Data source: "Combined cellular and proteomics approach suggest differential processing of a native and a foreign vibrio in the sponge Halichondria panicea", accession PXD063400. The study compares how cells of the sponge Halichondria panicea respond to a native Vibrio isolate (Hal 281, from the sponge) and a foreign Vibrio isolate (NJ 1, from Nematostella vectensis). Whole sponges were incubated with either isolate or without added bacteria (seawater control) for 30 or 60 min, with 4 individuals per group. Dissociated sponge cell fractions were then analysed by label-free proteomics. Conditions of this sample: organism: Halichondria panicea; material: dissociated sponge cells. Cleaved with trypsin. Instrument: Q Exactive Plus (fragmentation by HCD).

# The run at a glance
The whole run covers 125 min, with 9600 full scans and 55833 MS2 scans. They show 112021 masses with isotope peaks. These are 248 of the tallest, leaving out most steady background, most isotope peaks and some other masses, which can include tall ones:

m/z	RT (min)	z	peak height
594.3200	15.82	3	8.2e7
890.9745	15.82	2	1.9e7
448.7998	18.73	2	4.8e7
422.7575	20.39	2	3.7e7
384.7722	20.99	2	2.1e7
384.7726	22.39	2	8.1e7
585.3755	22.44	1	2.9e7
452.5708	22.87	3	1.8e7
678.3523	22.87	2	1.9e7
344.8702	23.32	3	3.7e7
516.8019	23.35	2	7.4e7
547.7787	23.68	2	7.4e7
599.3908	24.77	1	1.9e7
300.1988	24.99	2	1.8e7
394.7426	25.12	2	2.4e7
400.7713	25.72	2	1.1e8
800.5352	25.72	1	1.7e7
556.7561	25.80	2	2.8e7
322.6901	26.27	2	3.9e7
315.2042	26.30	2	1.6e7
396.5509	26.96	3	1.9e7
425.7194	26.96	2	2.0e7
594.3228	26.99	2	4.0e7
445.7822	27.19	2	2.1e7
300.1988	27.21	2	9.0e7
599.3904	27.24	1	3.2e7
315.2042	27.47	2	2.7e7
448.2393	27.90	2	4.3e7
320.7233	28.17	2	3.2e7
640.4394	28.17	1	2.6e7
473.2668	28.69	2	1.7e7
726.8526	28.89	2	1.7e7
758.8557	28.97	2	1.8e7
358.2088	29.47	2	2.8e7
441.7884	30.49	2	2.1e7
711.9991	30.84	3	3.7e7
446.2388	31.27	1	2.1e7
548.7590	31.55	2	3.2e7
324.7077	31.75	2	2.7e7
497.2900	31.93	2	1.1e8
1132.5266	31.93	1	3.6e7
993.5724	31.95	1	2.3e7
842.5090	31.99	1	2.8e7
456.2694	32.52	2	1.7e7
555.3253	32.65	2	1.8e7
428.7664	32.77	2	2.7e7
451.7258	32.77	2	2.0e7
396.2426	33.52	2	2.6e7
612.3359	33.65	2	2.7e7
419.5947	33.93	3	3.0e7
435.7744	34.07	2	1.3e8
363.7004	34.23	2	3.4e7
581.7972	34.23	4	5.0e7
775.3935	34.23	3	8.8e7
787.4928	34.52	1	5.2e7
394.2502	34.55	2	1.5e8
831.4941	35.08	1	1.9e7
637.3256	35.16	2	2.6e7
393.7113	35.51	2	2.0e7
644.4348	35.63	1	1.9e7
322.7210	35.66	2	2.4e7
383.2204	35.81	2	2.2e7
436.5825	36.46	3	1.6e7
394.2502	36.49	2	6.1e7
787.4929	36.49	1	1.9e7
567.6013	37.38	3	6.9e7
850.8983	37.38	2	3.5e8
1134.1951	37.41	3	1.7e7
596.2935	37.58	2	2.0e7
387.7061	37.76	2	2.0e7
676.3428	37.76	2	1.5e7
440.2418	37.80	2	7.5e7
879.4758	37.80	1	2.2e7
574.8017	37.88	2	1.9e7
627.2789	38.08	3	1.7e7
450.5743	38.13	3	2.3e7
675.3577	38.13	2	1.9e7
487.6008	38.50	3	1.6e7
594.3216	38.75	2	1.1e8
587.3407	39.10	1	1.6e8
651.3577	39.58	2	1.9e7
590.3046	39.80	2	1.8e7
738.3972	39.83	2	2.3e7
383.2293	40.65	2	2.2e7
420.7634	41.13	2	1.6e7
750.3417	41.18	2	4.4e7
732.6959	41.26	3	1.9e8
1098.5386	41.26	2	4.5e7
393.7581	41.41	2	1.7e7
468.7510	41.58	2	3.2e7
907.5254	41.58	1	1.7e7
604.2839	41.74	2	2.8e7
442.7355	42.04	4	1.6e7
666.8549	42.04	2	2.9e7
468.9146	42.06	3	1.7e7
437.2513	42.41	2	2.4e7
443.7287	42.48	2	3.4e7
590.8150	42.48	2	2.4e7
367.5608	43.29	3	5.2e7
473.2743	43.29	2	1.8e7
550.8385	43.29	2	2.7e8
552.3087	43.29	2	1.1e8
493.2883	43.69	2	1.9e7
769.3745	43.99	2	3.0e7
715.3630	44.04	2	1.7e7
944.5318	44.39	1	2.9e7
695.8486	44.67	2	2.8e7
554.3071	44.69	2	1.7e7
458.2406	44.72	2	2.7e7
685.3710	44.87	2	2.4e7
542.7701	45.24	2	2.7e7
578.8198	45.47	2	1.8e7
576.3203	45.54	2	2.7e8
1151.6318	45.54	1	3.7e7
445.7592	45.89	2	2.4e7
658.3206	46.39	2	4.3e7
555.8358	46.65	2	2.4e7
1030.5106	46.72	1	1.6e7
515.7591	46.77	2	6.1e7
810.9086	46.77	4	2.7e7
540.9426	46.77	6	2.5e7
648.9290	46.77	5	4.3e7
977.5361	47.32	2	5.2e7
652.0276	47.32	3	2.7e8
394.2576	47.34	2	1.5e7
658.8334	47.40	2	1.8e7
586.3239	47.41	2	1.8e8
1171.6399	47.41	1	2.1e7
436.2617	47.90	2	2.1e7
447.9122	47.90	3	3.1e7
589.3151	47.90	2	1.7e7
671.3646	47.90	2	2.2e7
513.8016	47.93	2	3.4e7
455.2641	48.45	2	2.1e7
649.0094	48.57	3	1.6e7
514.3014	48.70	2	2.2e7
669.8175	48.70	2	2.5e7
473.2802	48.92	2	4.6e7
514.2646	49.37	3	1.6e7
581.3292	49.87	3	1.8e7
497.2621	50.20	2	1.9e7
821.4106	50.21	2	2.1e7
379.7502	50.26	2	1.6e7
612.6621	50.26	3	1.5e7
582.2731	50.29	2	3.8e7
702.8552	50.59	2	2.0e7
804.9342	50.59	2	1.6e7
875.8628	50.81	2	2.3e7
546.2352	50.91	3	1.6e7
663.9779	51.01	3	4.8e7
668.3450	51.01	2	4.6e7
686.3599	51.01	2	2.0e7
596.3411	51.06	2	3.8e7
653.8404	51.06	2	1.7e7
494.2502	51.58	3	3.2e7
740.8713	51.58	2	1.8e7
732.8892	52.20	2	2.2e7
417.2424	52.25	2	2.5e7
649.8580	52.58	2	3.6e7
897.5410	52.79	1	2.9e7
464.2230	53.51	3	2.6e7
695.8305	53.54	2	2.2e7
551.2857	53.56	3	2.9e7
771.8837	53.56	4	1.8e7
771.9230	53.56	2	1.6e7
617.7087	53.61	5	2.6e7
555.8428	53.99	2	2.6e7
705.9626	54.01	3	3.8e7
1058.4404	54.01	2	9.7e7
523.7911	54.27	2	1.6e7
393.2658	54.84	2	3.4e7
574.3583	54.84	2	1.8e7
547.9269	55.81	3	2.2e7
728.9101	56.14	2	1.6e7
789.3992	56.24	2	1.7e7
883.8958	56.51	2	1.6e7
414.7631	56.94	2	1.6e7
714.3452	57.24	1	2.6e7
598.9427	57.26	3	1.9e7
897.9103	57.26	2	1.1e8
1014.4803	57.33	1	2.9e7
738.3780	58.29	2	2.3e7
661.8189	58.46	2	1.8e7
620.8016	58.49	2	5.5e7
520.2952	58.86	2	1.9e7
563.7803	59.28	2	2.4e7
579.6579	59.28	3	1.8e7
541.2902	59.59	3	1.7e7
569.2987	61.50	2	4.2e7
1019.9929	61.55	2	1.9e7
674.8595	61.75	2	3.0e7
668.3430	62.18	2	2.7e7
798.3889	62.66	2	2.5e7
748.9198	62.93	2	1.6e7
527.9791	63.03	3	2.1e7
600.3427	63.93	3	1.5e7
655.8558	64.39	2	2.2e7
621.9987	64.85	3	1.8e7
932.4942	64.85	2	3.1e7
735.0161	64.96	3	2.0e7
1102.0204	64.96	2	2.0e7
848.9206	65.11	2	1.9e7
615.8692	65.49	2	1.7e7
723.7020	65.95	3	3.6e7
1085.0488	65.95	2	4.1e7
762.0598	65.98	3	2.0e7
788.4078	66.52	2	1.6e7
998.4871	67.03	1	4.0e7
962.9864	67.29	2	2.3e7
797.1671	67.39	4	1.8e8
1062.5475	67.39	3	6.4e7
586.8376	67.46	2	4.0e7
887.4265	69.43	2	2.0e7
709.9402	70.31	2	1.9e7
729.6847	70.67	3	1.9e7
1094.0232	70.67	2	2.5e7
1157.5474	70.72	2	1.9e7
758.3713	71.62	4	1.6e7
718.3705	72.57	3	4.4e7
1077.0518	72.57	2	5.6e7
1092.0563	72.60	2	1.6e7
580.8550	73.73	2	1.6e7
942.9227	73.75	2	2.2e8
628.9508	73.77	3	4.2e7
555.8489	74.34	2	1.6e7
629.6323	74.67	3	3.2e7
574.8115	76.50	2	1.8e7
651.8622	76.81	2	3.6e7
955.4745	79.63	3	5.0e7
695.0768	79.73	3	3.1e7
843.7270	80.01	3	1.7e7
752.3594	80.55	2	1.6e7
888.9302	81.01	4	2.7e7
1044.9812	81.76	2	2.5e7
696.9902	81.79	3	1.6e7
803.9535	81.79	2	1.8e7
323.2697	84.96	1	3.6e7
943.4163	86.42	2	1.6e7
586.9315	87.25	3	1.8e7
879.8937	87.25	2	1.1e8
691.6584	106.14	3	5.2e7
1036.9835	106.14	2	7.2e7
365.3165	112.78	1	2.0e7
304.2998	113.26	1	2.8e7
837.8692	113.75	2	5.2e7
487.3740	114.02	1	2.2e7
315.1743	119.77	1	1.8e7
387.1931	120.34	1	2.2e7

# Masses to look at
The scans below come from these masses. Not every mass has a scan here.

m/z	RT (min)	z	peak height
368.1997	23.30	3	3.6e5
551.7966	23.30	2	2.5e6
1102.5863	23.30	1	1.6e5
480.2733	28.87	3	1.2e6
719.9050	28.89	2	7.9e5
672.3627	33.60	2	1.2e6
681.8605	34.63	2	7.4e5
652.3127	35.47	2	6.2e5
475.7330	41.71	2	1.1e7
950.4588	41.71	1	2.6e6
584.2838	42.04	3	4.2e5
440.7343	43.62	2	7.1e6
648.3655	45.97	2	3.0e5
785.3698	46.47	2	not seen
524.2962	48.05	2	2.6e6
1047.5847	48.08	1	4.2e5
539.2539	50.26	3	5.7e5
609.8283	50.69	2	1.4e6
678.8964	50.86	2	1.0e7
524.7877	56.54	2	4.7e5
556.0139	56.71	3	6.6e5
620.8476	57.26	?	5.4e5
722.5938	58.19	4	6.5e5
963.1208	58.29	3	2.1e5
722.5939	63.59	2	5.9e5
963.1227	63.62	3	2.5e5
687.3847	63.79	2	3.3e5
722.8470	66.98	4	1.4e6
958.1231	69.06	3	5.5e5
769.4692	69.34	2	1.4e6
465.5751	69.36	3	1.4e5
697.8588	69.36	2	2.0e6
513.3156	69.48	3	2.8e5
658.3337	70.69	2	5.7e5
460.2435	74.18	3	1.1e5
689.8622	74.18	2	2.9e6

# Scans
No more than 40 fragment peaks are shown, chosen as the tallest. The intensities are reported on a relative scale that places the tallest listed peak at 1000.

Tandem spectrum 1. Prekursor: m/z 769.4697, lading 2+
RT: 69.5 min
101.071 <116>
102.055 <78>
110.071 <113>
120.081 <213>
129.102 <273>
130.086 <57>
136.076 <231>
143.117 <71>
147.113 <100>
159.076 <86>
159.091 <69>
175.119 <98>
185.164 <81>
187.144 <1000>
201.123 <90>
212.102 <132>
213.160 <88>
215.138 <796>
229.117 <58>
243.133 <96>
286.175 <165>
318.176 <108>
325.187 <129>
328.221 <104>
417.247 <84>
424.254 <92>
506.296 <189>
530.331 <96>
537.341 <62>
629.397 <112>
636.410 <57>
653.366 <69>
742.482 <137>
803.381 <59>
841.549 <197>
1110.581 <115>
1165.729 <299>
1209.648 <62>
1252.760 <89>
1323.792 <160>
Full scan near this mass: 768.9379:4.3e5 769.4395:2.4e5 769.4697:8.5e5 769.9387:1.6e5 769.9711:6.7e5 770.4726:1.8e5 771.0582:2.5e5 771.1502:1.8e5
Assignments:
ion	m/z
y1 +K	147.113
y3 +GN	318.176
y4 +V	417.247
y5 +L	530.331
y6 +V	629.397
y7 +I	742.482
y8 +V	841.549
y11 +PNI	1165.729
y12 +S	1252.760
y13 +A	1323.792
b2 +TL	215.138
b3 +A	286.175
y1-H2O	129.102
y1-NH3	130.086
a2	187.144
internal AS	159.076
internal IV-CO	185.164
internal PN	212.102
internal IV	213.160
internal PNI	325.187
internal PNIV	424.254
internal PNIVI	537.341
internal PNIVIV	636.410
First choice: TLASPNIVIVLVGNK
Match probability: 0.99

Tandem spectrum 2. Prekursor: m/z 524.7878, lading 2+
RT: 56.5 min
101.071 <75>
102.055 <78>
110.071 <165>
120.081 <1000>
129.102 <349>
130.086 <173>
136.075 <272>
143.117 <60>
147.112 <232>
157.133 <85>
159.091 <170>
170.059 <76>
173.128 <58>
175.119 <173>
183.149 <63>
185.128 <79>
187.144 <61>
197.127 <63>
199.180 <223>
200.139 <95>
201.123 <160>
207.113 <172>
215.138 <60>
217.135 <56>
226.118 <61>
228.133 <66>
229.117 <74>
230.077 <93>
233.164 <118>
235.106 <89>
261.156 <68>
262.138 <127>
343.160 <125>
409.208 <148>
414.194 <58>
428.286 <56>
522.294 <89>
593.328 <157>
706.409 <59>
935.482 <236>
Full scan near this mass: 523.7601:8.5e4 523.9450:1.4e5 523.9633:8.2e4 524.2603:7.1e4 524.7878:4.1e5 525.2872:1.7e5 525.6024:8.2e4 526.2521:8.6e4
Assignments:
ion	m/z
y1 +K	147.112
y2 +D	262.138
y3 +F	409.208
y4 +L	522.294
y5 +A	593.328
y6 +L	706.409
y8 +N[+0.9840]N	935.482
b2 +LN[+0.9840]	229.117
b3 +N	343.160
y1-H2O	129.102
y1-NH3	130.086
a2	201.123
internal LA-CO	157.133
internal LA	185.128
internal NL-CO	200.139
internal NL	228.133
internal N[+0.9840]N	230.077
internal N[+0.9840]NLA	414.194
imm. F	120.081
First choice: LN[+0.9840]NLALFDK
Match probability: 0.60
Not ruled out: LNN[+0.9840]LALFDK, 0.40

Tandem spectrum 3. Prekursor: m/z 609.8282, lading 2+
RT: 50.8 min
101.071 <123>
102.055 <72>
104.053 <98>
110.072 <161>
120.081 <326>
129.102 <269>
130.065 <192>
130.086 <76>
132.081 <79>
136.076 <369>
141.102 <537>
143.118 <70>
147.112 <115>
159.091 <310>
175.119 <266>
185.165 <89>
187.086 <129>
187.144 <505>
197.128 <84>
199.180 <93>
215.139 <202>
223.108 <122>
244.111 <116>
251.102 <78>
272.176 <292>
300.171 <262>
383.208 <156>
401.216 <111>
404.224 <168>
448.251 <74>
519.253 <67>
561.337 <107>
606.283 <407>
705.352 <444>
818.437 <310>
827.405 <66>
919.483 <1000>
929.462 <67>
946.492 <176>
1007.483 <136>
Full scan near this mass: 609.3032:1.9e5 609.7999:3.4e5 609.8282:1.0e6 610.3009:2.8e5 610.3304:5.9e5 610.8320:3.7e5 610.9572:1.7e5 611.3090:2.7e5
Assignments:
ion	m/z
y1 +R	175.119
y3 +QT	404.224
y4 +D	519.253
y5 +S	606.283
y6 +V	705.352
y7 +L	818.437
y8 +T	919.483
b2 +IW	300.171
b3 +T	401.216
b3-H2O	383.208
a2	272.176
internal TL-CO	187.144
internal TL-H2O	197.128
internal TL	215.139
imm. Q	101.071
imm. W	159.091
First choice: IWTLVSDQTR
Match probability: 0.99

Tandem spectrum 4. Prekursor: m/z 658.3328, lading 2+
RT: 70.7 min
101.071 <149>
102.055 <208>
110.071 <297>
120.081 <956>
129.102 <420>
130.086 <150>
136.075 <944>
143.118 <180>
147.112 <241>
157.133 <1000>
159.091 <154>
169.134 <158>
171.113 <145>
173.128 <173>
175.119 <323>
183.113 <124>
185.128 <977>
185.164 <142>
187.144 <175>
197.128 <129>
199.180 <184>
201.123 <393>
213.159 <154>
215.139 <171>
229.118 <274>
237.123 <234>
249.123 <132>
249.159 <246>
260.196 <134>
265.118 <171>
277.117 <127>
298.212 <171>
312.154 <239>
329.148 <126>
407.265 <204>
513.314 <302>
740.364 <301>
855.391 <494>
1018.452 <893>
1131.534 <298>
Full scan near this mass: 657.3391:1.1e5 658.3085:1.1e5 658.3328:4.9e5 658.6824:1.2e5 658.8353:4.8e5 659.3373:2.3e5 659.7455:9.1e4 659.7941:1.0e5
Assignments:
ion	m/z
y1 +K	147.112
y2 +L	260.196
y3 +F	407.265
y6 +SMD	740.364
y7 +D	855.391
y8 +Y	1018.452
y9 +I	1131.534
b2 +AL	185.128
b3 +I	298.212
y1-H2O	129.102
y1-NH3	130.086
a2	157.133
imm. F	120.081
imm. Y	136.075
First choice: ALIYDSMDFLK
Match probability: 0.99

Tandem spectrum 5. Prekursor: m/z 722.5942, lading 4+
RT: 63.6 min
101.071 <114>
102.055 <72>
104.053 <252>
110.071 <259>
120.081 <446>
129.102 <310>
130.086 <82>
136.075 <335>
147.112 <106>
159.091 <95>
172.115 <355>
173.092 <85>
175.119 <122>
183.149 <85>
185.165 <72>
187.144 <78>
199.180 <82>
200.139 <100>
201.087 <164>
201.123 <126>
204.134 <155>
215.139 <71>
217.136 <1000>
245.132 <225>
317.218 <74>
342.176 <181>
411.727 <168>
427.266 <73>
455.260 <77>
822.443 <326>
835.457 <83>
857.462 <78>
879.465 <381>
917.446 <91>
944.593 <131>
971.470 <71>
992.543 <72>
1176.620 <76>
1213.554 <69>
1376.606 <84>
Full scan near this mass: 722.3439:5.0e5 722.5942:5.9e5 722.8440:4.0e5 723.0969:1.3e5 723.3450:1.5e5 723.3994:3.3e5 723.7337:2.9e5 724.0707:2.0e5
Assignments:
ion	m/z
y1 +K	147.112
y2 +G	204.134
y3 +L	317.218
y10	1213.554
y11 +Y	1376.606
b2 +MI	245.132
y1-H2O	129.102
y1-NH3	130.086
a2	217.136
internal AE-CO	173.092
internal TI-CO	187.144
internal AE	201.087
internal TI	215.139
imm. E	102.055
imm. M	104.053
imm. H	110.071
imm. F	120.081
imm. Y	136.075
First choice: MIAEVDKNNSGTIHYNEFLDM[+15.9949]MLGK as its M+1 isotope
Match probability: 0.55
Not ruled out: MIAEVDKNNSGTIHYNEFLDMM[+15.9949]LGK as its M+1 isotope, 0.35

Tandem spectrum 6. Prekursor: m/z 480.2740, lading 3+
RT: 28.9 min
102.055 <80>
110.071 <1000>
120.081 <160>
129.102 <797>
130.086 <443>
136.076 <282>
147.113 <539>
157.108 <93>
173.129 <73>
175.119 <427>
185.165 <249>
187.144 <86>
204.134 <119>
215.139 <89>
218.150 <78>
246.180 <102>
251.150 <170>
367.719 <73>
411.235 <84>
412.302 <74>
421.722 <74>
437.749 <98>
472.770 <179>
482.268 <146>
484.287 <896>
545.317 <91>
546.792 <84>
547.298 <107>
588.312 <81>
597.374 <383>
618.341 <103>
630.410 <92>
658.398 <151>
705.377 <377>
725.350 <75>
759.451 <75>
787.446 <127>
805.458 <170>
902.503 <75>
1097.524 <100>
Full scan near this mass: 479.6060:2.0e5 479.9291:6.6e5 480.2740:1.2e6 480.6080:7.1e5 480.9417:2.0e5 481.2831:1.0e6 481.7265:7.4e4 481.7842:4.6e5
Assignments:
ion	m/z
y1 +K	147.113
y2 +V	246.180
y6	618.341
y7 +S	705.377
y8 2+ +H	421.722
b4	484.287
b5 +L	597.374
b6 2+ +H	367.719
b7 2+ +S	411.235
b9 2+ +AA	482.268
b10 2+ +E	546.792
y1-H2O	129.102
y1-NH3	130.086
b2-NH3 2+	120.081
b8-H2O 2+	437.749
b11-H2O 2+	588.312
internal LH	251.150
imm. E	102.055
imm. H	110.071
b10 2+ M+1	547.298
First choice: RVIDLHSAAETVK
Match probability: 0.99

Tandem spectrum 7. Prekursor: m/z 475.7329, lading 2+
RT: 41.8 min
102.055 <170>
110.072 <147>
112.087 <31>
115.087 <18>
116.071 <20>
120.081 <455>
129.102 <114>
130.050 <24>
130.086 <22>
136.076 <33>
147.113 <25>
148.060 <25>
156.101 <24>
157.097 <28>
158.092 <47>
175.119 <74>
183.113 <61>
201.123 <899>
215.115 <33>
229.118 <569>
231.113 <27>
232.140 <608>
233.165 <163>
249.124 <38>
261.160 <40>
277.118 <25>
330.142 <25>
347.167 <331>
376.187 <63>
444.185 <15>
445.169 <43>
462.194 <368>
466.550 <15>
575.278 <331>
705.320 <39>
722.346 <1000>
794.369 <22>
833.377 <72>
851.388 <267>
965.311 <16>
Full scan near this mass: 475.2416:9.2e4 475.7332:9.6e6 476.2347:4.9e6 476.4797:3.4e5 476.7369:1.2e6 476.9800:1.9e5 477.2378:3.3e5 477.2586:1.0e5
Assignments:
ion	m/z
y1 +R	175.119
y2 +G	232.140
y3 +D	347.167
y4 +D	462.194
y5 +L	575.278
y6 +F	722.346
y7 +E	851.388
b2 +VE	229.118
b3 +F	376.187
y1-NH3	158.092
y2-NH3	215.115
y3-NH3	330.142
y4-H2O	444.185
y4-NH3	445.169
y6-NH3	705.320
y7-H2O	833.377
a2	201.123
internal FL-CO	233.165
internal EF-CO	249.124
internal FL	261.160
internal EF	277.118
imm. E	102.055
imm. R-NH3	112.087
imm. F	120.081
First choice: VEFLDDGR
Match probability: 0.99

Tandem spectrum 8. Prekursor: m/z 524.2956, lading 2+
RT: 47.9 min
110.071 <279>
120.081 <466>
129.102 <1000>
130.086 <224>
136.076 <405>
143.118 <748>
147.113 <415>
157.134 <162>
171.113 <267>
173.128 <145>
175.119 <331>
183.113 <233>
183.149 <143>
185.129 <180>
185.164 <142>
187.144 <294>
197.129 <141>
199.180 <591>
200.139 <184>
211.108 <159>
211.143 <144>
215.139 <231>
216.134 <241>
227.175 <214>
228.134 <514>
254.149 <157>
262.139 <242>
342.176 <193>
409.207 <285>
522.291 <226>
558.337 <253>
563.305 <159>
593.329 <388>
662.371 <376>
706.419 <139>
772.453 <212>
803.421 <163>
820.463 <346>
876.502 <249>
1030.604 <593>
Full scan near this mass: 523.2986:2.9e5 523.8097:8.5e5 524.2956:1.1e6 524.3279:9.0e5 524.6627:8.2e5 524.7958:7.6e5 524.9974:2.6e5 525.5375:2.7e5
Assignments:
ion	m/z
y1 +K	147.113
y2 +D	262.139
y3 +F	409.207
y4 +L	522.291
y5 +A	593.329
y6 +L	706.419
y7 +N	820.463
b2 +LN	228.134
b3 +N	342.176
y1-H2O	129.102
y1-NH3	130.086
y7-NH3	803.421
b2-NH3	211.108
a2	200.139
imm. F	120.081
First choice: LNNLALFDK
Match probability: 0.99

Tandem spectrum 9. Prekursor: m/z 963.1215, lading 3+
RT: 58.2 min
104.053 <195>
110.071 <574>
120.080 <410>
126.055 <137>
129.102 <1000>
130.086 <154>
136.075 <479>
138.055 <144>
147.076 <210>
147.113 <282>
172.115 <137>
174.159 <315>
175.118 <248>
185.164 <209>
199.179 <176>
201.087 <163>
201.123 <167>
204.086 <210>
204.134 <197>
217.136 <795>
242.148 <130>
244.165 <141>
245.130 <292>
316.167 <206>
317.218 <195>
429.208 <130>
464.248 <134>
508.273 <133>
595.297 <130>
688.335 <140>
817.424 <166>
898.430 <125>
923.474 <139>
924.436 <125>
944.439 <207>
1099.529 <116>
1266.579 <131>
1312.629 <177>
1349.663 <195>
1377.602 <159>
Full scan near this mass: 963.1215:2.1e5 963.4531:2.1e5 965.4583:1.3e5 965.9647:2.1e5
Assignments:
ion	m/z
y1 +K	147.113
y2 +G	204.134
y3 +L	317.218
y4 +M[+15.9949]	464.248
y5 +M	595.297
y9	1099.529
y11 +YN[+0.9840]	1377.602
b2 +MI	245.130
b3 +A	316.167
y1-H2O	129.102
y1-NH3	130.086
a2	217.136
internal AE	201.087
imm. M	104.053
imm. H	110.071
imm. F	120.080
imm. Y	136.075
First choice: MIAEVDKNNSGTIHYN[+0.9840]EFLDMM[+15.9949]LGK
Match probability: 0.55
Not ruled out: MIAEVDKNNSGTIHYNEFLDMM[+15.9949]LGK as its M+1 isotope, 0.15; MIAEVDKNNSGTIHYNEFLDM[+15.9949]MLGK as its M+1 isotope, 0.15

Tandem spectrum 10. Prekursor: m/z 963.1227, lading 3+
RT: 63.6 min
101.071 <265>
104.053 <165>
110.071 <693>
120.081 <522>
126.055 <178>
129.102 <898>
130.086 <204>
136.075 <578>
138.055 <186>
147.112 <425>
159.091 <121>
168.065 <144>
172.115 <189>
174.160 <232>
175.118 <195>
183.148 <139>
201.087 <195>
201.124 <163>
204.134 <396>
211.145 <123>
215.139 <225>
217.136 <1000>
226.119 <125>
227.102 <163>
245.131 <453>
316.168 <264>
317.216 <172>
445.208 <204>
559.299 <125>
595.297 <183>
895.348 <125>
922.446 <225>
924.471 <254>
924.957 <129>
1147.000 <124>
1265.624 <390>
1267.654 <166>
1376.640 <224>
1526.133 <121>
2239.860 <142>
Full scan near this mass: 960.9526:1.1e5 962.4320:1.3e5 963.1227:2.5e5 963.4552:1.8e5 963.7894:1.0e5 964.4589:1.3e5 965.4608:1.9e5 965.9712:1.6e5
Assignments:
ion	m/z
y1 +K	147.112
y2 +G	204.134
y3 +L	317.216
y5 +M[+15.9949]M	595.297
b2 +MI	245.131
b3 +A	316.168
b4 +E	445.208
y1-H2O	129.102
y1-NH3	130.086
a2	217.136
internal AE	201.087
internal TI	215.139
imm. M	104.053
imm. H	110.071
imm. F	120.081
imm. Y	136.075
First choice: MIAEVDKNNSGTIHYNEFLDM[+15.9949]MLGK as its M+1 isotope
Match probability: 0.55
Not ruled out: MIAEVDKNNSGTIHYNEFLDMM[+15.9949]LGK as its M+1 isotope, 0.30

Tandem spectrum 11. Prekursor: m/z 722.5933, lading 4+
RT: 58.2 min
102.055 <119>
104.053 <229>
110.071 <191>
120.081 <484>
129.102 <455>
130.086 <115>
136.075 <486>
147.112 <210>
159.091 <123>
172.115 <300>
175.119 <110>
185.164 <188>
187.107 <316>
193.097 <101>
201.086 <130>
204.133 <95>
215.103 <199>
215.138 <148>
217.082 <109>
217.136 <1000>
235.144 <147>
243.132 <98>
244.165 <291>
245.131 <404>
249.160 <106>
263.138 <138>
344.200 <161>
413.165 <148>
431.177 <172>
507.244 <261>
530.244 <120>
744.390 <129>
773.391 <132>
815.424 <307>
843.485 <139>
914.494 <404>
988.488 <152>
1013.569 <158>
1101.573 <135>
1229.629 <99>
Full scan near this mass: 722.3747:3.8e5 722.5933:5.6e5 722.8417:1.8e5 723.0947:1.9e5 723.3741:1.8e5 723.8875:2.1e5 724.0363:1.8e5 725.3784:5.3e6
Assignments:
ion	m/z
y1 +K	147.112
y2 +G	204.133
b2 +MI	245.131
y1-H2O	129.102
y1-NH3	130.086
y2-NH3	187.107
a2	217.136
internal AE	201.086
internal VD	215.103
internal TI	215.138
imm. E	102.055
imm. M	104.053
imm. H	110.071
imm. F	120.081
imm. Y	136.075
First choice: MIAEVDKNNSGTIHYNEFLDM[+15.9949]MLGK as its M+1 isotope
Match probability: 0.35
Not ruled out: MIAEVDKNNSGTIHYNEFLDMM[+15.9949]LGK as its M+1 isotope, 0.20

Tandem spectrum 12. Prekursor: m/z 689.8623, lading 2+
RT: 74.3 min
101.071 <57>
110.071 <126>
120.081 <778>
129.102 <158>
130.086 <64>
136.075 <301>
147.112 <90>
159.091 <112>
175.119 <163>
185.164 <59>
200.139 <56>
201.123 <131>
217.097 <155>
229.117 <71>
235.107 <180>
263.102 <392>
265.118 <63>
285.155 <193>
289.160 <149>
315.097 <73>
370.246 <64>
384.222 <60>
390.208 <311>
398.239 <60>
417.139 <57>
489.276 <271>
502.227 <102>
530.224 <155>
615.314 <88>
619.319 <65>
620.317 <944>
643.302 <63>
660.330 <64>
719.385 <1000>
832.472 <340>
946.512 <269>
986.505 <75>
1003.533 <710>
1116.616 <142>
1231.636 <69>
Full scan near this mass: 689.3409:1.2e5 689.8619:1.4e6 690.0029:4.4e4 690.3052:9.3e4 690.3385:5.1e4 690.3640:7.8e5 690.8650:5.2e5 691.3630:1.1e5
Assignments:
ion	m/z
y1 +R	175.119
y3 +GG	289.160
y4 +T	390.208
y5 +V	489.276
y6 +M	620.317
y7 +V	719.385
y8 +L	832.472
y9 +N	946.512
y10 +G	1003.533
y11 +I	1116.616
y12 +D	1231.636
b2 +FD	263.102
b6	660.330
y10-NH3	986.505
b5-NH3	530.224
b6-NH3	643.302
a2	235.107
internal VT	201.123
internal DI	229.117
internal IGN	285.155
internal GNLV	384.222
internal IGNL	398.239
imm. F	120.081
First choice: FDIGNLVMVTGGR
Match probability: 0.99

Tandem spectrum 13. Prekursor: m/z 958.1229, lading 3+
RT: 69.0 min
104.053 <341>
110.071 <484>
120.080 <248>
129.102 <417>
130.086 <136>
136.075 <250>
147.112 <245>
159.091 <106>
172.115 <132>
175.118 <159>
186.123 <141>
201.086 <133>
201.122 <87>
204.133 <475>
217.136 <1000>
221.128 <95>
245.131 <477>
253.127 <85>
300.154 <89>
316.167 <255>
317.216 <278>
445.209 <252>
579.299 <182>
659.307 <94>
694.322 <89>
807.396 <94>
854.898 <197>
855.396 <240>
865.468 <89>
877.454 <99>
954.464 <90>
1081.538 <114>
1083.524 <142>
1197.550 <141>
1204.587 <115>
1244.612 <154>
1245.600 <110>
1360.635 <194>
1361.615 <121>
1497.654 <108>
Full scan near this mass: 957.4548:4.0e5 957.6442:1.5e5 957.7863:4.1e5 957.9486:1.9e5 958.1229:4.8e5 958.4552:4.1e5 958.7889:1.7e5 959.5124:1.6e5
Assignments:
ion	m/z
y1 +K	147.112
y2 +G	204.133
y3 +L	317.216
y5 +MM	579.299
y6 +D	694.322
y7 +L	807.396
y8 +F	954.464
y9 +E	1083.524
y10 +N	1197.550
y11 +Y	1360.635
y12 +H	1497.654
b2 +MI	245.131
b3 +A	316.167
b4 +E	445.209
b6 +VD	659.307
y1-H2O	129.102
y1-NH3	130.086
y2-H2O	186.123
y21-H2O 2+	1204.587
y24-NH3 2+	1361.615
a2	217.136
internal AE	201.086
internal AEV	300.154
imm. M	104.053
imm. H	110.071
imm. F	120.080
imm. Y	136.075
First choice: MIAEVDKNNSGTIHYNEFLDMMLGK as its M+2 isotope
Match probability: 0.75
Not ruled out: MIAEVDKN[+0.9840]NSGTIHYNEFLDMMLGK as its M+1 isotope, 0.10; MIAEVDKNN[+0.9840]SGTIHYNEFLDMMLGK as its M+1 isotope, 0.10

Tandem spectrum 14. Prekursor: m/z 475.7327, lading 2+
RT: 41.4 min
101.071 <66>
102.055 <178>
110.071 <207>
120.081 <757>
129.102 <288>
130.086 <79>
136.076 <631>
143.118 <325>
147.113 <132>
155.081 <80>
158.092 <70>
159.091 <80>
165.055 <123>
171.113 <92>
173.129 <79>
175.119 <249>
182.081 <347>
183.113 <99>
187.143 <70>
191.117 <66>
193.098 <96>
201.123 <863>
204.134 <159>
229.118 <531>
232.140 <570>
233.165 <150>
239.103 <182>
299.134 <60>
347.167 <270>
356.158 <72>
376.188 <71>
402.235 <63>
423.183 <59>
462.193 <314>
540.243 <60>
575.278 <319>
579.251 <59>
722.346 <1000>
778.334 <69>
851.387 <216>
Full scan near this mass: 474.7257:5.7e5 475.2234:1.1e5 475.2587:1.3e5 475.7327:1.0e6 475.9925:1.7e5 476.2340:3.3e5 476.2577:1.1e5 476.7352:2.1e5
The same precursor as scan 7 and at about the same time. Shared peaks include scan 7's b3, y1, y2, y3, y4, y5, y6 and y7.
Assignments:
ion	m/z
y1 +R	175.119
y2 +G	232.140
y3 +D	347.167
y4 +D	462.193
y5 +L	575.278
y6 +F	722.346
y7 +E	851.387
b2 +VE	229.118
b3 +F	376.188
y1-NH3	158.092
a2	201.123
imm. E	102.055
imm. F	120.081
First choice: VEFLDDGR
Match probability: 0.99

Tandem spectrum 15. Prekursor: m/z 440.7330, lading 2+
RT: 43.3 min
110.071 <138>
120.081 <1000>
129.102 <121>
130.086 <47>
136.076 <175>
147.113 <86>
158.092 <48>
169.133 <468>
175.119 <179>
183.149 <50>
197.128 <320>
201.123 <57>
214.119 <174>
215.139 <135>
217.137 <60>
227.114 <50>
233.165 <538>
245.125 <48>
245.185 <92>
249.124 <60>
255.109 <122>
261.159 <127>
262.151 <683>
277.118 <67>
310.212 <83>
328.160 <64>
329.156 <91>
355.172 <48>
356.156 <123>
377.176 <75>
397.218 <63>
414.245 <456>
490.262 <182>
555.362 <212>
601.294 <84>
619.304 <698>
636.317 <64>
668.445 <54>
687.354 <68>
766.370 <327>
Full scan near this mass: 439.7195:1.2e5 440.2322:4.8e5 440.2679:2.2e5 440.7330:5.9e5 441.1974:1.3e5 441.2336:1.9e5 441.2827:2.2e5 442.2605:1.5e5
Assignments:
ion	m/z
y1 +R	175.119
y2 +S	262.151
y3 +D	377.176
y4 +I	490.262
y5 +E	619.304
b2 +FL	261.159
y1-NH3	158.092
y2-NH3	245.125
y5-H2O	601.294
a2	233.165
imm. F	120.081
First choice: FLEIDSR as its M+1 isotope
Match probability: 0.98

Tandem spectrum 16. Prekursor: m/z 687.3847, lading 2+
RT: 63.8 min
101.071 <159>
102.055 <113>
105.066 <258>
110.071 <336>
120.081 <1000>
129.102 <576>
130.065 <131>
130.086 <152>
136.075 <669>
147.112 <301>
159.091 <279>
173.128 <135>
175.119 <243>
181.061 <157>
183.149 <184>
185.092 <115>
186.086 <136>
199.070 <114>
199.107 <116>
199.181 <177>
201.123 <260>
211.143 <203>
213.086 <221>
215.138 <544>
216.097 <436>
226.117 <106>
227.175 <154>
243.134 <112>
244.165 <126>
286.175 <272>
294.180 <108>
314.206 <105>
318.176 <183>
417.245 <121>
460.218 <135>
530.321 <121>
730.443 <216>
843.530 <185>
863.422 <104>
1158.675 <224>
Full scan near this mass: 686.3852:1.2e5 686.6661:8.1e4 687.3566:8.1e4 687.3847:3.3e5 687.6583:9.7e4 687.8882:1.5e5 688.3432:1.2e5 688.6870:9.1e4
Assignments: none
First choice: not identified

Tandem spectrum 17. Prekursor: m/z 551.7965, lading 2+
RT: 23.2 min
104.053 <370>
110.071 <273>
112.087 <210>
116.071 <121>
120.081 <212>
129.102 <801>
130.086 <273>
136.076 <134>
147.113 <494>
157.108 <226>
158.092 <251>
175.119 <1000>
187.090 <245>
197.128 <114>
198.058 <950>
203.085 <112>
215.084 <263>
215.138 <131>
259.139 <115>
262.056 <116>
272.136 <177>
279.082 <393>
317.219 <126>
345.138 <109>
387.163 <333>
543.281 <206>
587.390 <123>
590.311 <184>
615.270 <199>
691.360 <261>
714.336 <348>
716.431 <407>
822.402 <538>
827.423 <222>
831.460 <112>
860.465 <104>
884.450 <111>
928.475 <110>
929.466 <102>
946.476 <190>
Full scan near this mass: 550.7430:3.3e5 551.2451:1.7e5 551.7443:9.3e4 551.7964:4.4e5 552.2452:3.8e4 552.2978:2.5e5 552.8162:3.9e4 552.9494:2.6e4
Assignments:
ion	m/z
y1 +R	175.119
y5	587.390
y6 +E	716.431
y7 +D	831.460
y8 +D	946.476
b2 +RD	272.136
b3 +D	387.163
b5 +EV	615.270
b6 +V	714.336
b7 +I	827.423
b8 +T	928.475
y1-H2O	157.108
y1-NH3	158.092
y2-NH3	259.139
y8-NH3	929.466
precursor-NH3 2+	543.281
imm. R-NH3	112.087
First choice: RDDEVVITR
Match probability: 0.99

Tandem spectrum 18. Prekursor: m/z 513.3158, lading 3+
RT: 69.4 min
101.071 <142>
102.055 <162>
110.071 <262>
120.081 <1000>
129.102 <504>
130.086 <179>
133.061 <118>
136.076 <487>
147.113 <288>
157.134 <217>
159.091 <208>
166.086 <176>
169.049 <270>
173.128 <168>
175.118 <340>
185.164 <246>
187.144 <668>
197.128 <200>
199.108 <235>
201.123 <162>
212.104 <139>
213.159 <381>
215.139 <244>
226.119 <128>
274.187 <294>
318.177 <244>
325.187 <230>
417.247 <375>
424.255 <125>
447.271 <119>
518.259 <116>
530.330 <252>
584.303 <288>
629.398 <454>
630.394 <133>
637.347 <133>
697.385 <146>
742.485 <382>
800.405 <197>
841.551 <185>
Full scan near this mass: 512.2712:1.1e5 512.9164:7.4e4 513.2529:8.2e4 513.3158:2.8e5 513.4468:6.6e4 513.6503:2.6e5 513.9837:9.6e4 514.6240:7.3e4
The same neutral mass as scan 1, in a different charge state and at about the same time. Recurring here: that scan's b2, y1, y3, y4, y5, y6, y7 and y8.
Assignments:
ion	m/z
y1 +K	147.113
y3 +GN	318.177
y4 +V	417.247
y5 +L	530.330
y6 +V	629.398
y7 +I	742.485
y8 +V	841.551
b2 +TL	215.139
b6	584.303
b7 +I	697.385
y1-H2O	129.102
y1-NH3	130.086
b2-H2O	197.128
a2	187.144
internal PNI	325.187
internal PNIV	424.255
First choice: TLASPNIVIVLVGNK
Match probability: 0.99

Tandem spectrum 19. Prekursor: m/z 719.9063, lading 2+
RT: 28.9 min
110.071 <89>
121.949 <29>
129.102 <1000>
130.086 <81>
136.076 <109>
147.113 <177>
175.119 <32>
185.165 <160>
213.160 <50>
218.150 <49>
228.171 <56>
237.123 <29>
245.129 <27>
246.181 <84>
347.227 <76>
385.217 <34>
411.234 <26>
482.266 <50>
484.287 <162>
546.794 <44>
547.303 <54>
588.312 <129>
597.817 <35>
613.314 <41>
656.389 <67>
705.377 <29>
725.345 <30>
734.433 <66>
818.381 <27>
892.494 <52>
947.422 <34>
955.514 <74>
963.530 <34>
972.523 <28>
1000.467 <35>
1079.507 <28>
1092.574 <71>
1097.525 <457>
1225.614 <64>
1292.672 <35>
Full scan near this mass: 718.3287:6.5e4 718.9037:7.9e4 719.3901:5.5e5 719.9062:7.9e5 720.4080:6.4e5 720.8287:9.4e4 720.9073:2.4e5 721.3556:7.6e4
Same neutral mass as scan 6, in a different charge state and at about the same time. Shared peaks include that scan's b4, b7 2+, b9 2+, b10 2+, y1, y2 and y7.
Assignments:
ion	m/z
y1 +K	147.113
y2 +V	246.181
y3 +T	347.227
y5 +AE	547.303
y7 +SA	705.377
y9 +LH	955.514
b4	484.287
b6 +LH	734.433
b7 2+ +S	411.234
b8 +A	892.494
b9 +A	963.530
b9 2+	482.266
b10 +E	1092.574
b10 2+	546.794
b12 +TV	1292.672
y1-H2O	129.102
y1-NH3	130.086
y2-H2O	228.171
b11-H2O 2+	588.312
imm. H	110.071
First choice: RVIDLHSAAETVK
Match probability: 0.99

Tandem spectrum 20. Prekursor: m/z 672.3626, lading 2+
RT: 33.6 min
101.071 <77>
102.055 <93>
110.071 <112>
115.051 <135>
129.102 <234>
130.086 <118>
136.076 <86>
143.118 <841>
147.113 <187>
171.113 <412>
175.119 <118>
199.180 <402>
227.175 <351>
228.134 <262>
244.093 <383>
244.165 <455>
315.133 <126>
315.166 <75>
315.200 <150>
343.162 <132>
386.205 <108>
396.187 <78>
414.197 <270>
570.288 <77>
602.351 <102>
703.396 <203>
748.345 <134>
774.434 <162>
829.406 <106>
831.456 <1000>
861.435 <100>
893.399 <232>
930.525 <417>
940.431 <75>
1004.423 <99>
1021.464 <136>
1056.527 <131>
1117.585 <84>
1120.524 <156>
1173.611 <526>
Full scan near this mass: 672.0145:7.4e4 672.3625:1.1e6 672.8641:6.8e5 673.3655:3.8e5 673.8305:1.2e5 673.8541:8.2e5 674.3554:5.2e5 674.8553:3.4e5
Assignments:
ion	m/z
y1 +K	147.113
y2 +P	244.165
y3 +A	315.200
y6 +SSL	602.351
y7 +T	703.396
y8 +A	774.434
y9 +G	831.456
y10 +V	930.525
y13 +GGE	1173.611
b2 +AV	171.113
b3 +G	228.134
b5 +GE	414.197
b7 +VG	570.288
b10 +ATS	829.406
y1-H2O	129.102
y1-NH3	130.086
b5-H2O	396.187
a2	143.118
a5	386.205
internal GG	115.051
internal GGE	244.093
internal VGGE	343.162
imm. E	102.055
First choice: AVGGEVGATSSLAPK
Match probability: 0.99

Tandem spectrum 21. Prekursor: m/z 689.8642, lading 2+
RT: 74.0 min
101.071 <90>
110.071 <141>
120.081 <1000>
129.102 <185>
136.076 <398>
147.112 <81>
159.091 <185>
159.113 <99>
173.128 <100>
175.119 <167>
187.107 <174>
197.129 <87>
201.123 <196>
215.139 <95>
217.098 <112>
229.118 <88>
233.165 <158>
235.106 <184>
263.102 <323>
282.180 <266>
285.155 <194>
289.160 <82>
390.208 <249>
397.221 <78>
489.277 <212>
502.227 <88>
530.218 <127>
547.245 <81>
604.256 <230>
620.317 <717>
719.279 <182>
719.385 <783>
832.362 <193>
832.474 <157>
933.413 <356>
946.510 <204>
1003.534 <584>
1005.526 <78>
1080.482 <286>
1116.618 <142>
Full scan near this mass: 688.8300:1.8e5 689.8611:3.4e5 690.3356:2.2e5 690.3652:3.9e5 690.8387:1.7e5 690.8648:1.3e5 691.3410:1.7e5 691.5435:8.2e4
Same precursor as scan 12 and at about the same time. Recurring here: scan 12's y4, y5, y6, y7, y8, y9, y10 and y11.
Assignments:
ion	m/z
y1 +R	175.119
y3 +GG	289.160
y4 +T	390.208
y5 +V	489.277
y6 +M	620.317
y7 +V	719.385
y8 +L	832.474
y9 +N	946.510
y10 +G	1003.534
y11 +I	1116.618
b2 +FD	263.102
b5 +IGN	547.245
b5-NH3	530.218
a2	235.106
internal VT-CO	173.128
internal VT	201.123
internal DI	229.118
internal IGN	285.155
imm. F	120.081
First choice: FDIGNLVMVTGGR
Match probability: 0.99

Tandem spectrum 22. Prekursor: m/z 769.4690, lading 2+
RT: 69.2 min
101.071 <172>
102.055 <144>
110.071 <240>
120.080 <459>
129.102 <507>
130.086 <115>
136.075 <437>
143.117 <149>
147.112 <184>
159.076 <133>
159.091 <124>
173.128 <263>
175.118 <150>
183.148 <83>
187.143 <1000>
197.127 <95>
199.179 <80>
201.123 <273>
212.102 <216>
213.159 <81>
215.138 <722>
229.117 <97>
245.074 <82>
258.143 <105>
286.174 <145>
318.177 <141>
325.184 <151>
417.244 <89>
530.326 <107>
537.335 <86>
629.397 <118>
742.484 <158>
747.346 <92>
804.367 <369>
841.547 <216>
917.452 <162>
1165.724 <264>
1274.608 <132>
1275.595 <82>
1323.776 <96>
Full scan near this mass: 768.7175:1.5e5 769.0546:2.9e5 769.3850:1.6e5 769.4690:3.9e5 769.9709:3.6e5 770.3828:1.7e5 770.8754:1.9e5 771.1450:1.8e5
The same precursor as scan 1 and at about the same time. Shared peaks include scan 1's y1, y3, y4, y5, y6, y7, y8 and y11.
Assignments:
ion	m/z
y1 +K	147.112
y3 +GN	318.177
y4 +V	417.244
y5 +L	530.326
y6 +V	629.397
y7 +I	742.484
y8 +V	841.547
y11 +PNI	1165.724
b2 +TL	215.138
b3 +A	286.174
y1-H2O	129.102
y1-NH3	130.086
b2-H2O	197.127
a2	187.143
internal AS	159.076
internal PN	212.102
internal IV	213.159
internal PNI	325.184
internal PNIVI	537.335
First choice: TLASPNIVIVLVGNK
Match probability: 0.99

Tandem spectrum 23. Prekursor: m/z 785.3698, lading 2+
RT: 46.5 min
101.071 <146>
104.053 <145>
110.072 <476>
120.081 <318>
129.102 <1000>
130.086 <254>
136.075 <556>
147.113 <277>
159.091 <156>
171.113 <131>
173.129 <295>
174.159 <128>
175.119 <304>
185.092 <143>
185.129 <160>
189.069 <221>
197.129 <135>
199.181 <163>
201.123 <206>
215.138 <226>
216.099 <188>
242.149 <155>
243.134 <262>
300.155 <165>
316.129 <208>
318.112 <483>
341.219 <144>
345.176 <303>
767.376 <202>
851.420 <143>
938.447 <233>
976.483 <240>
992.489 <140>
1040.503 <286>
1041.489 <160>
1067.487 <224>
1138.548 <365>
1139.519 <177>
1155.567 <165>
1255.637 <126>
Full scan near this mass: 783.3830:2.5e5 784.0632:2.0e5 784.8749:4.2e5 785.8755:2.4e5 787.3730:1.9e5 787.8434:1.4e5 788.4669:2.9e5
Assignments: none
First choice: none found

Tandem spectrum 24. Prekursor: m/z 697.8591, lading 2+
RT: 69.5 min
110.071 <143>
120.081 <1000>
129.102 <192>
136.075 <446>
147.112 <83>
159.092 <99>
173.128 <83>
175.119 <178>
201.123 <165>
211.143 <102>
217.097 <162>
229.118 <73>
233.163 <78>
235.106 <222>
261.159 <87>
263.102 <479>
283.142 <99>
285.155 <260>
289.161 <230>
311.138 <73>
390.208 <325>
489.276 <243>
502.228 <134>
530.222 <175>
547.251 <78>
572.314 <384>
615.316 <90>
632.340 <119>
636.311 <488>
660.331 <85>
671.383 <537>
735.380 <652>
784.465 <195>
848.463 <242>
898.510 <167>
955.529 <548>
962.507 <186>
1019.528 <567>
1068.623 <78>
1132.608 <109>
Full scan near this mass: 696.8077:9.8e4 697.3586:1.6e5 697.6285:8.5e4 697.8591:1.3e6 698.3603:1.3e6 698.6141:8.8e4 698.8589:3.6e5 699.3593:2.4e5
Compared with scan 21, the neutral mass is about 15.99 Da heavier. Shared peaks include that scan's b2, b5, y1, y3, y4 and y5. Moved by the same mass: scan 21's y6 to 636.311, y7 to 735.380, y8 to 848.463, y9 to 962.507, y10 to 1019.528.
Assignments:
ion	m/z
y1 +R	175.119
y3 +GG	289.161
y4 +T	390.208
y5 +V	489.276
y6 +M[+15.9949]	636.311
y7 +V	735.380
y8 +L	848.463
y9 +N	962.507
y10 +G	1019.528
y11 +I	1132.608
b2 +FD	263.102
b5 +IGN	547.251
b6 +L	660.331
y6-CH4SO	572.314
y7-CH4SO	671.383
y8-CH4SO	784.465
y9-CH4SO	898.510
y10-CH4SO	955.529
y12-H2O 2+	615.316
b5-NH3	530.222
a2	235.106
a6	632.340
internal VT-CO	173.128
internal VT	201.123
internal DI	229.118
internal IGN	285.155
imm. F	120.081
First choice: FDIGNLVM[+15.9949]VTGGR
Match probability: 0.99

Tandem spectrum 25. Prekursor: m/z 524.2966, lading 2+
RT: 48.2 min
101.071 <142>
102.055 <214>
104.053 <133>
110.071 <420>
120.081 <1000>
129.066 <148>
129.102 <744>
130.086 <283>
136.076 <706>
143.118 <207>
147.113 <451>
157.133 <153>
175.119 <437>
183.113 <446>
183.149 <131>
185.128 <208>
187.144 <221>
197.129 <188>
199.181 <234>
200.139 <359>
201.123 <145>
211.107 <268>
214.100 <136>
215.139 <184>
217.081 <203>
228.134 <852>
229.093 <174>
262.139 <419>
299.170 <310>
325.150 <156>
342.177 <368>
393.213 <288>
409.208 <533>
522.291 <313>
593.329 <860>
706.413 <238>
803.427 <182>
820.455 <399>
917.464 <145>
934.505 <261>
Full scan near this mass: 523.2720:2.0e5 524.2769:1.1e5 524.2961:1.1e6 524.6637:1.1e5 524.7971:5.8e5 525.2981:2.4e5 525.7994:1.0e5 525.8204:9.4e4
Same precursor as scan 8 and at about the same time. Recurring here: scan 8's b3, y1, y2, y3, y4, y5, y6 and y7.
Assignments:
ion	m/z
y1 +K	147.113
y2 +D	262.139
y3 +F	409.208
y4 +L	522.291
y5 +A	593.329
y6 +L	706.413
y7 +N	820.455
y8 +N	934.505
b2 +LN	228.134
b3 +N	342.177
y1-H2O	129.102
y1-NH3	130.086
y7-NH3	803.427
y8-NH3	917.464
b2-NH3	211.107
b3-NH3	325.150
a2	200.139
internal LA-CO	157.133
internal LA	185.128
internal NN	229.093
internal NLA	299.170
imm. F	120.081
First choice: LNNLALFDK
Match probability: 0.99

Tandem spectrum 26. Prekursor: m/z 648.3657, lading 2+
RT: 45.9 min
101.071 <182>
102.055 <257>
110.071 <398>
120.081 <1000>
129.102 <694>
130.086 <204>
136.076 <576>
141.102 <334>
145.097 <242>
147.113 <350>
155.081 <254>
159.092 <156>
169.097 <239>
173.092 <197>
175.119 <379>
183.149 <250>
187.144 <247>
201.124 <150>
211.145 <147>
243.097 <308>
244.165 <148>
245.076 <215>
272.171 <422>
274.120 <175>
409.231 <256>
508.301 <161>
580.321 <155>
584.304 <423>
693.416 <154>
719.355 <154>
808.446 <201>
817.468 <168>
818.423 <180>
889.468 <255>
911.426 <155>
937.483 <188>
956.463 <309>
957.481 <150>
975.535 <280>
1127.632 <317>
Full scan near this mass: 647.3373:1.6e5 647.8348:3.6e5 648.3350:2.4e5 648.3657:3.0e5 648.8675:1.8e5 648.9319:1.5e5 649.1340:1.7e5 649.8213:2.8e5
Assignments: none
First choice: no peptide assigned

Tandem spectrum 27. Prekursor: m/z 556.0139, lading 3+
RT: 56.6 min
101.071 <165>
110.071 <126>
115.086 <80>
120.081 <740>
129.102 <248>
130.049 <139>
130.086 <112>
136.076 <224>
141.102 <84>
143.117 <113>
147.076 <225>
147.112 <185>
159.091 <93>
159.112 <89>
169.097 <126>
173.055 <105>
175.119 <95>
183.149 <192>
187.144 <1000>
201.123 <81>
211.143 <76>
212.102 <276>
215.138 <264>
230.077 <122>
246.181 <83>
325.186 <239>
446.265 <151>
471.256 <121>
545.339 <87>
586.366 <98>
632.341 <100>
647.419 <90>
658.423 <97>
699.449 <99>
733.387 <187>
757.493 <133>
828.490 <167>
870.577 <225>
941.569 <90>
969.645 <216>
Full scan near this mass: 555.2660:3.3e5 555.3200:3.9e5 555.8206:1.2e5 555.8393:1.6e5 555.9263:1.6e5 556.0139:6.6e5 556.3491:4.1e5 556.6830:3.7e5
Against scan 18, this peptide measures about 128.09 Da heavier. Recurring here: that scan's b2 and y1. Shifted by that mass: that scan's y4 to 545.339 (y5 here), y5 to 658.423 (y6 here), y6 to 757.493 (y7 here), y7 to 870.577 (y8 here), y8 to 969.645 (y9 here).
Assignments:
ion	m/z
y1 +K	147.112
y5	545.339
y6 +L	658.423
y7 +V	757.493
y8 +I	870.577
y9 +V	969.645
y12 2+ +PNI	647.419
b2 +TL	215.138
y1-H2O	129.102
y1-NH3	130.086
a2	187.144
internal PNI	325.186
First choice: TLASPNIVIVLVGNKK
Match probability: 0.99

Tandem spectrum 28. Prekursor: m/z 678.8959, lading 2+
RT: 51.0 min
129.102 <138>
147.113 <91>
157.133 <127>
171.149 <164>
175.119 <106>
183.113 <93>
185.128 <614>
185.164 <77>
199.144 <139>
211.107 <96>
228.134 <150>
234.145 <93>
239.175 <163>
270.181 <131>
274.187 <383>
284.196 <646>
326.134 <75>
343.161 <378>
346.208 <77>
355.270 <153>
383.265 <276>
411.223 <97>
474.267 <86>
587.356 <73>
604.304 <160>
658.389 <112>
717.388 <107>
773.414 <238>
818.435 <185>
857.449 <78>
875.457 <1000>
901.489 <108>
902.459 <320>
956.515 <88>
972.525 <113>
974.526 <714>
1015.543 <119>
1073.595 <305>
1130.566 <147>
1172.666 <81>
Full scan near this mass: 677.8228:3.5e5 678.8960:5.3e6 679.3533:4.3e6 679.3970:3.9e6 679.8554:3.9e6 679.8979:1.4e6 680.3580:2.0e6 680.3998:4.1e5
Assignments: none
First choice: unidentified

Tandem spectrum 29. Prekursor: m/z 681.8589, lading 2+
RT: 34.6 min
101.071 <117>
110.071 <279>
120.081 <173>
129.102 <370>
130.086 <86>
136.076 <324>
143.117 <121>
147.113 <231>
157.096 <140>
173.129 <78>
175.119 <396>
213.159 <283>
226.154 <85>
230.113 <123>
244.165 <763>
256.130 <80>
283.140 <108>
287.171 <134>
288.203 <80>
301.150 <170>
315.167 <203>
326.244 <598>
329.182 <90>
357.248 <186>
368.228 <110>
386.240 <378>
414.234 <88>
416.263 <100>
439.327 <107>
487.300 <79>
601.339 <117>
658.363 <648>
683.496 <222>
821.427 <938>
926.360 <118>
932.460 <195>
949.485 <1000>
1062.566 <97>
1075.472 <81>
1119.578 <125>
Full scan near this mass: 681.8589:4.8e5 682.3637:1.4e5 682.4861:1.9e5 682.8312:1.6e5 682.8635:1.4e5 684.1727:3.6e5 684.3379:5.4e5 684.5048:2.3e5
Assignments:
ion	m/z
y1 +R	175.119
y2 +L	288.203
y3 +Q	416.263
y4 +A	487.300
y5 +N	601.339
y6 +G	658.363
y7 +Y	821.427
y8 +Q	949.485
y9 +I	1062.566
y10 +G	1119.578
b2 +VG	157.096
b4 +SG	301.150
b5 +I	414.234
y8-NH3	932.460
b4-H2O	283.140
a2	129.102
a5	386.240
internal GSGI	315.167
imm. Q	101.071
imm. Y	136.076
First choice: VGSGIQYGNAQLR
Match probability: 0.99

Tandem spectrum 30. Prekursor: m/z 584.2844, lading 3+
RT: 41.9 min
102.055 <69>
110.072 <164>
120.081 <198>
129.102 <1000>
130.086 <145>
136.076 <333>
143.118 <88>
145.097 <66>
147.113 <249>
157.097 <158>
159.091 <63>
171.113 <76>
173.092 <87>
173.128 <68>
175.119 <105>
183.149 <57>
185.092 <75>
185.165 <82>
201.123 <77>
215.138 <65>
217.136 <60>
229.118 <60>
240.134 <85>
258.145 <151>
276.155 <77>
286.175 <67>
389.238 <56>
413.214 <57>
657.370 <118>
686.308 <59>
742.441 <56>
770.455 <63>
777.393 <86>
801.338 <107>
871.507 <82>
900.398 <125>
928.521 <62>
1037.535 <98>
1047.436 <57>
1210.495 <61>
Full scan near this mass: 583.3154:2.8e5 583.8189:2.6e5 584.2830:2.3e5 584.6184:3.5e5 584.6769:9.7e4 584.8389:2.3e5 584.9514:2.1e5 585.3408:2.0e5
Assignments:
ion	m/z
y1 +K	147.113
y2 +E	276.155
y3 +H	413.214
y6 +SAD	686.308
y7 +D	801.338
y8 +V	900.398
y9 +M[+15.9949]	1047.436
y10 +Y	1210.495
b2 +GV	157.097
b3 +T	258.145
y1-NH3	130.086
b3-H2O	240.134
a2	129.102
internal TA-CO	145.097
internal TA	173.092
internal VT-CO	173.128
internal VT	201.123
internal TAI	286.175
imm. E	102.055
imm. H	110.072
imm. Y	136.076
First choice: GVTAIVYM[+15.9949]VDSADHEK
Match probability: 0.99

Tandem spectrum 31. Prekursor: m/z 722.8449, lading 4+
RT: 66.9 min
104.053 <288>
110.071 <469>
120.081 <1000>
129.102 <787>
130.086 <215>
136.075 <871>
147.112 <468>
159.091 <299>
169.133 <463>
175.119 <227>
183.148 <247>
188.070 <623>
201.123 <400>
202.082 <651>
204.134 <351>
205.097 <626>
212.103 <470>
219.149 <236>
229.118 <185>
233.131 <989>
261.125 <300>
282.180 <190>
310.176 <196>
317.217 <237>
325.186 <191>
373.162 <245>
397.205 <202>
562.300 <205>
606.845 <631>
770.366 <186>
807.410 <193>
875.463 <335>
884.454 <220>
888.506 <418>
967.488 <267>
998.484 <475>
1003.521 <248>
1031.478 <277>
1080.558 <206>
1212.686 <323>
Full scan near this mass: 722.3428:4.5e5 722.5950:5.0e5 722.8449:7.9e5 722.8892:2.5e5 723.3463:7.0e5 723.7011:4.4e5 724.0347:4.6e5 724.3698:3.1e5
Assignments:
ion	m/z
y1 +K	147.112
y2 +G	204.134
y3 +L	317.217
y7	807.410
b2 +M[+15.9949]I	261.125
b9	1031.478
y1-H2O	129.102
y1-NH3	130.086
b4-CH4SO	397.205
a2	233.131
imm. M	104.053
imm. H	110.071
imm. F	120.081
imm. Y	136.075
First choice: M[+15.9949]IAEVDKNNSGTIHYNEFLDMMLGK as its M+2 isotope
Match probability: 0.85

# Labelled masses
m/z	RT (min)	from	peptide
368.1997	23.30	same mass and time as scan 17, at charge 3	RDDEVVITR
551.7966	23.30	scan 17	RDDEVVITR
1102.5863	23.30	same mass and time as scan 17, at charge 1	RDDEVVITR
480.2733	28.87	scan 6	RVIDLHSAAETVK
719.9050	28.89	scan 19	RVIDLHSAAETVK
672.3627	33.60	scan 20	AVGGEVGATSSLAPK
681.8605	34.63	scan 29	VGSGIQYGNAQLR
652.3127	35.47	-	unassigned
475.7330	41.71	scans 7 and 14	VEFLDDGR
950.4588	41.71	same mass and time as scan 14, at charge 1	VEFLDDGR
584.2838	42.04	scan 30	GVTAIVYM[+15.9949]VDSADHEK
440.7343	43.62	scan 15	FLEIDSR as its M+1 isotope
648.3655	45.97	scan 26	unassigned
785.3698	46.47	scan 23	unassigned
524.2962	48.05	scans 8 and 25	LNNLALFDK
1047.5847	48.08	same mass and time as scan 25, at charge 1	LNNLALFDK
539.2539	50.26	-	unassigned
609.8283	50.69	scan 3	IWTLVSDQTR
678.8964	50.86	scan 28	unassigned
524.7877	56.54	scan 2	LN[+0.9840]NLALFDK (site uncertain)
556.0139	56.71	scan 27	TLASPNIVIVLVGNKK
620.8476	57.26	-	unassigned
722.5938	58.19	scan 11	MIAEVDKNNSGTIHYNEFLDM[+15.9949]MLGK as its M+1 isotope (only a guess)
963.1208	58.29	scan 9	MIAEVDKNNSGTIHYN[+0.9840]EFLDMM[+15.9949]LGK (modification uncertain)
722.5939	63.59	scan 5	MIAEVDKNNSGTIHYNEFLDM[+15.9949]MLGK as its M+1 isotope (site uncertain)
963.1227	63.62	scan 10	MIAEVDKNNSGTIHYNEFLDM[+15.9949]MLGK as its M+1 isotope (site uncertain)
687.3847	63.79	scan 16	unassigned
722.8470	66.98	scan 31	M[+15.9949]IAEVDKNNSGTIHYNEFLDMMLGK as its M+2 isotope
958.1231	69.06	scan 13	MIAEVDKNNSGTIHYNEFLDMMLGK as its M+2 isotope (uncertain)
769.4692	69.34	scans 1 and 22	TLASPNIVIVLVGNK
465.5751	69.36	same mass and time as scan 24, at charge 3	FDIGNLVM[+15.9949]VTGGR
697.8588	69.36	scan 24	FDIGNLVM[+15.9949]VTGGR
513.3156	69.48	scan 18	TLASPNIVIVLVGNK
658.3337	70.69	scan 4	ALIYDSMDFLK
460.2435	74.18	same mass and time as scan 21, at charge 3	FDIGNLVMVTGGR
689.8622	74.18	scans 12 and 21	FDIGNLVMVTGGR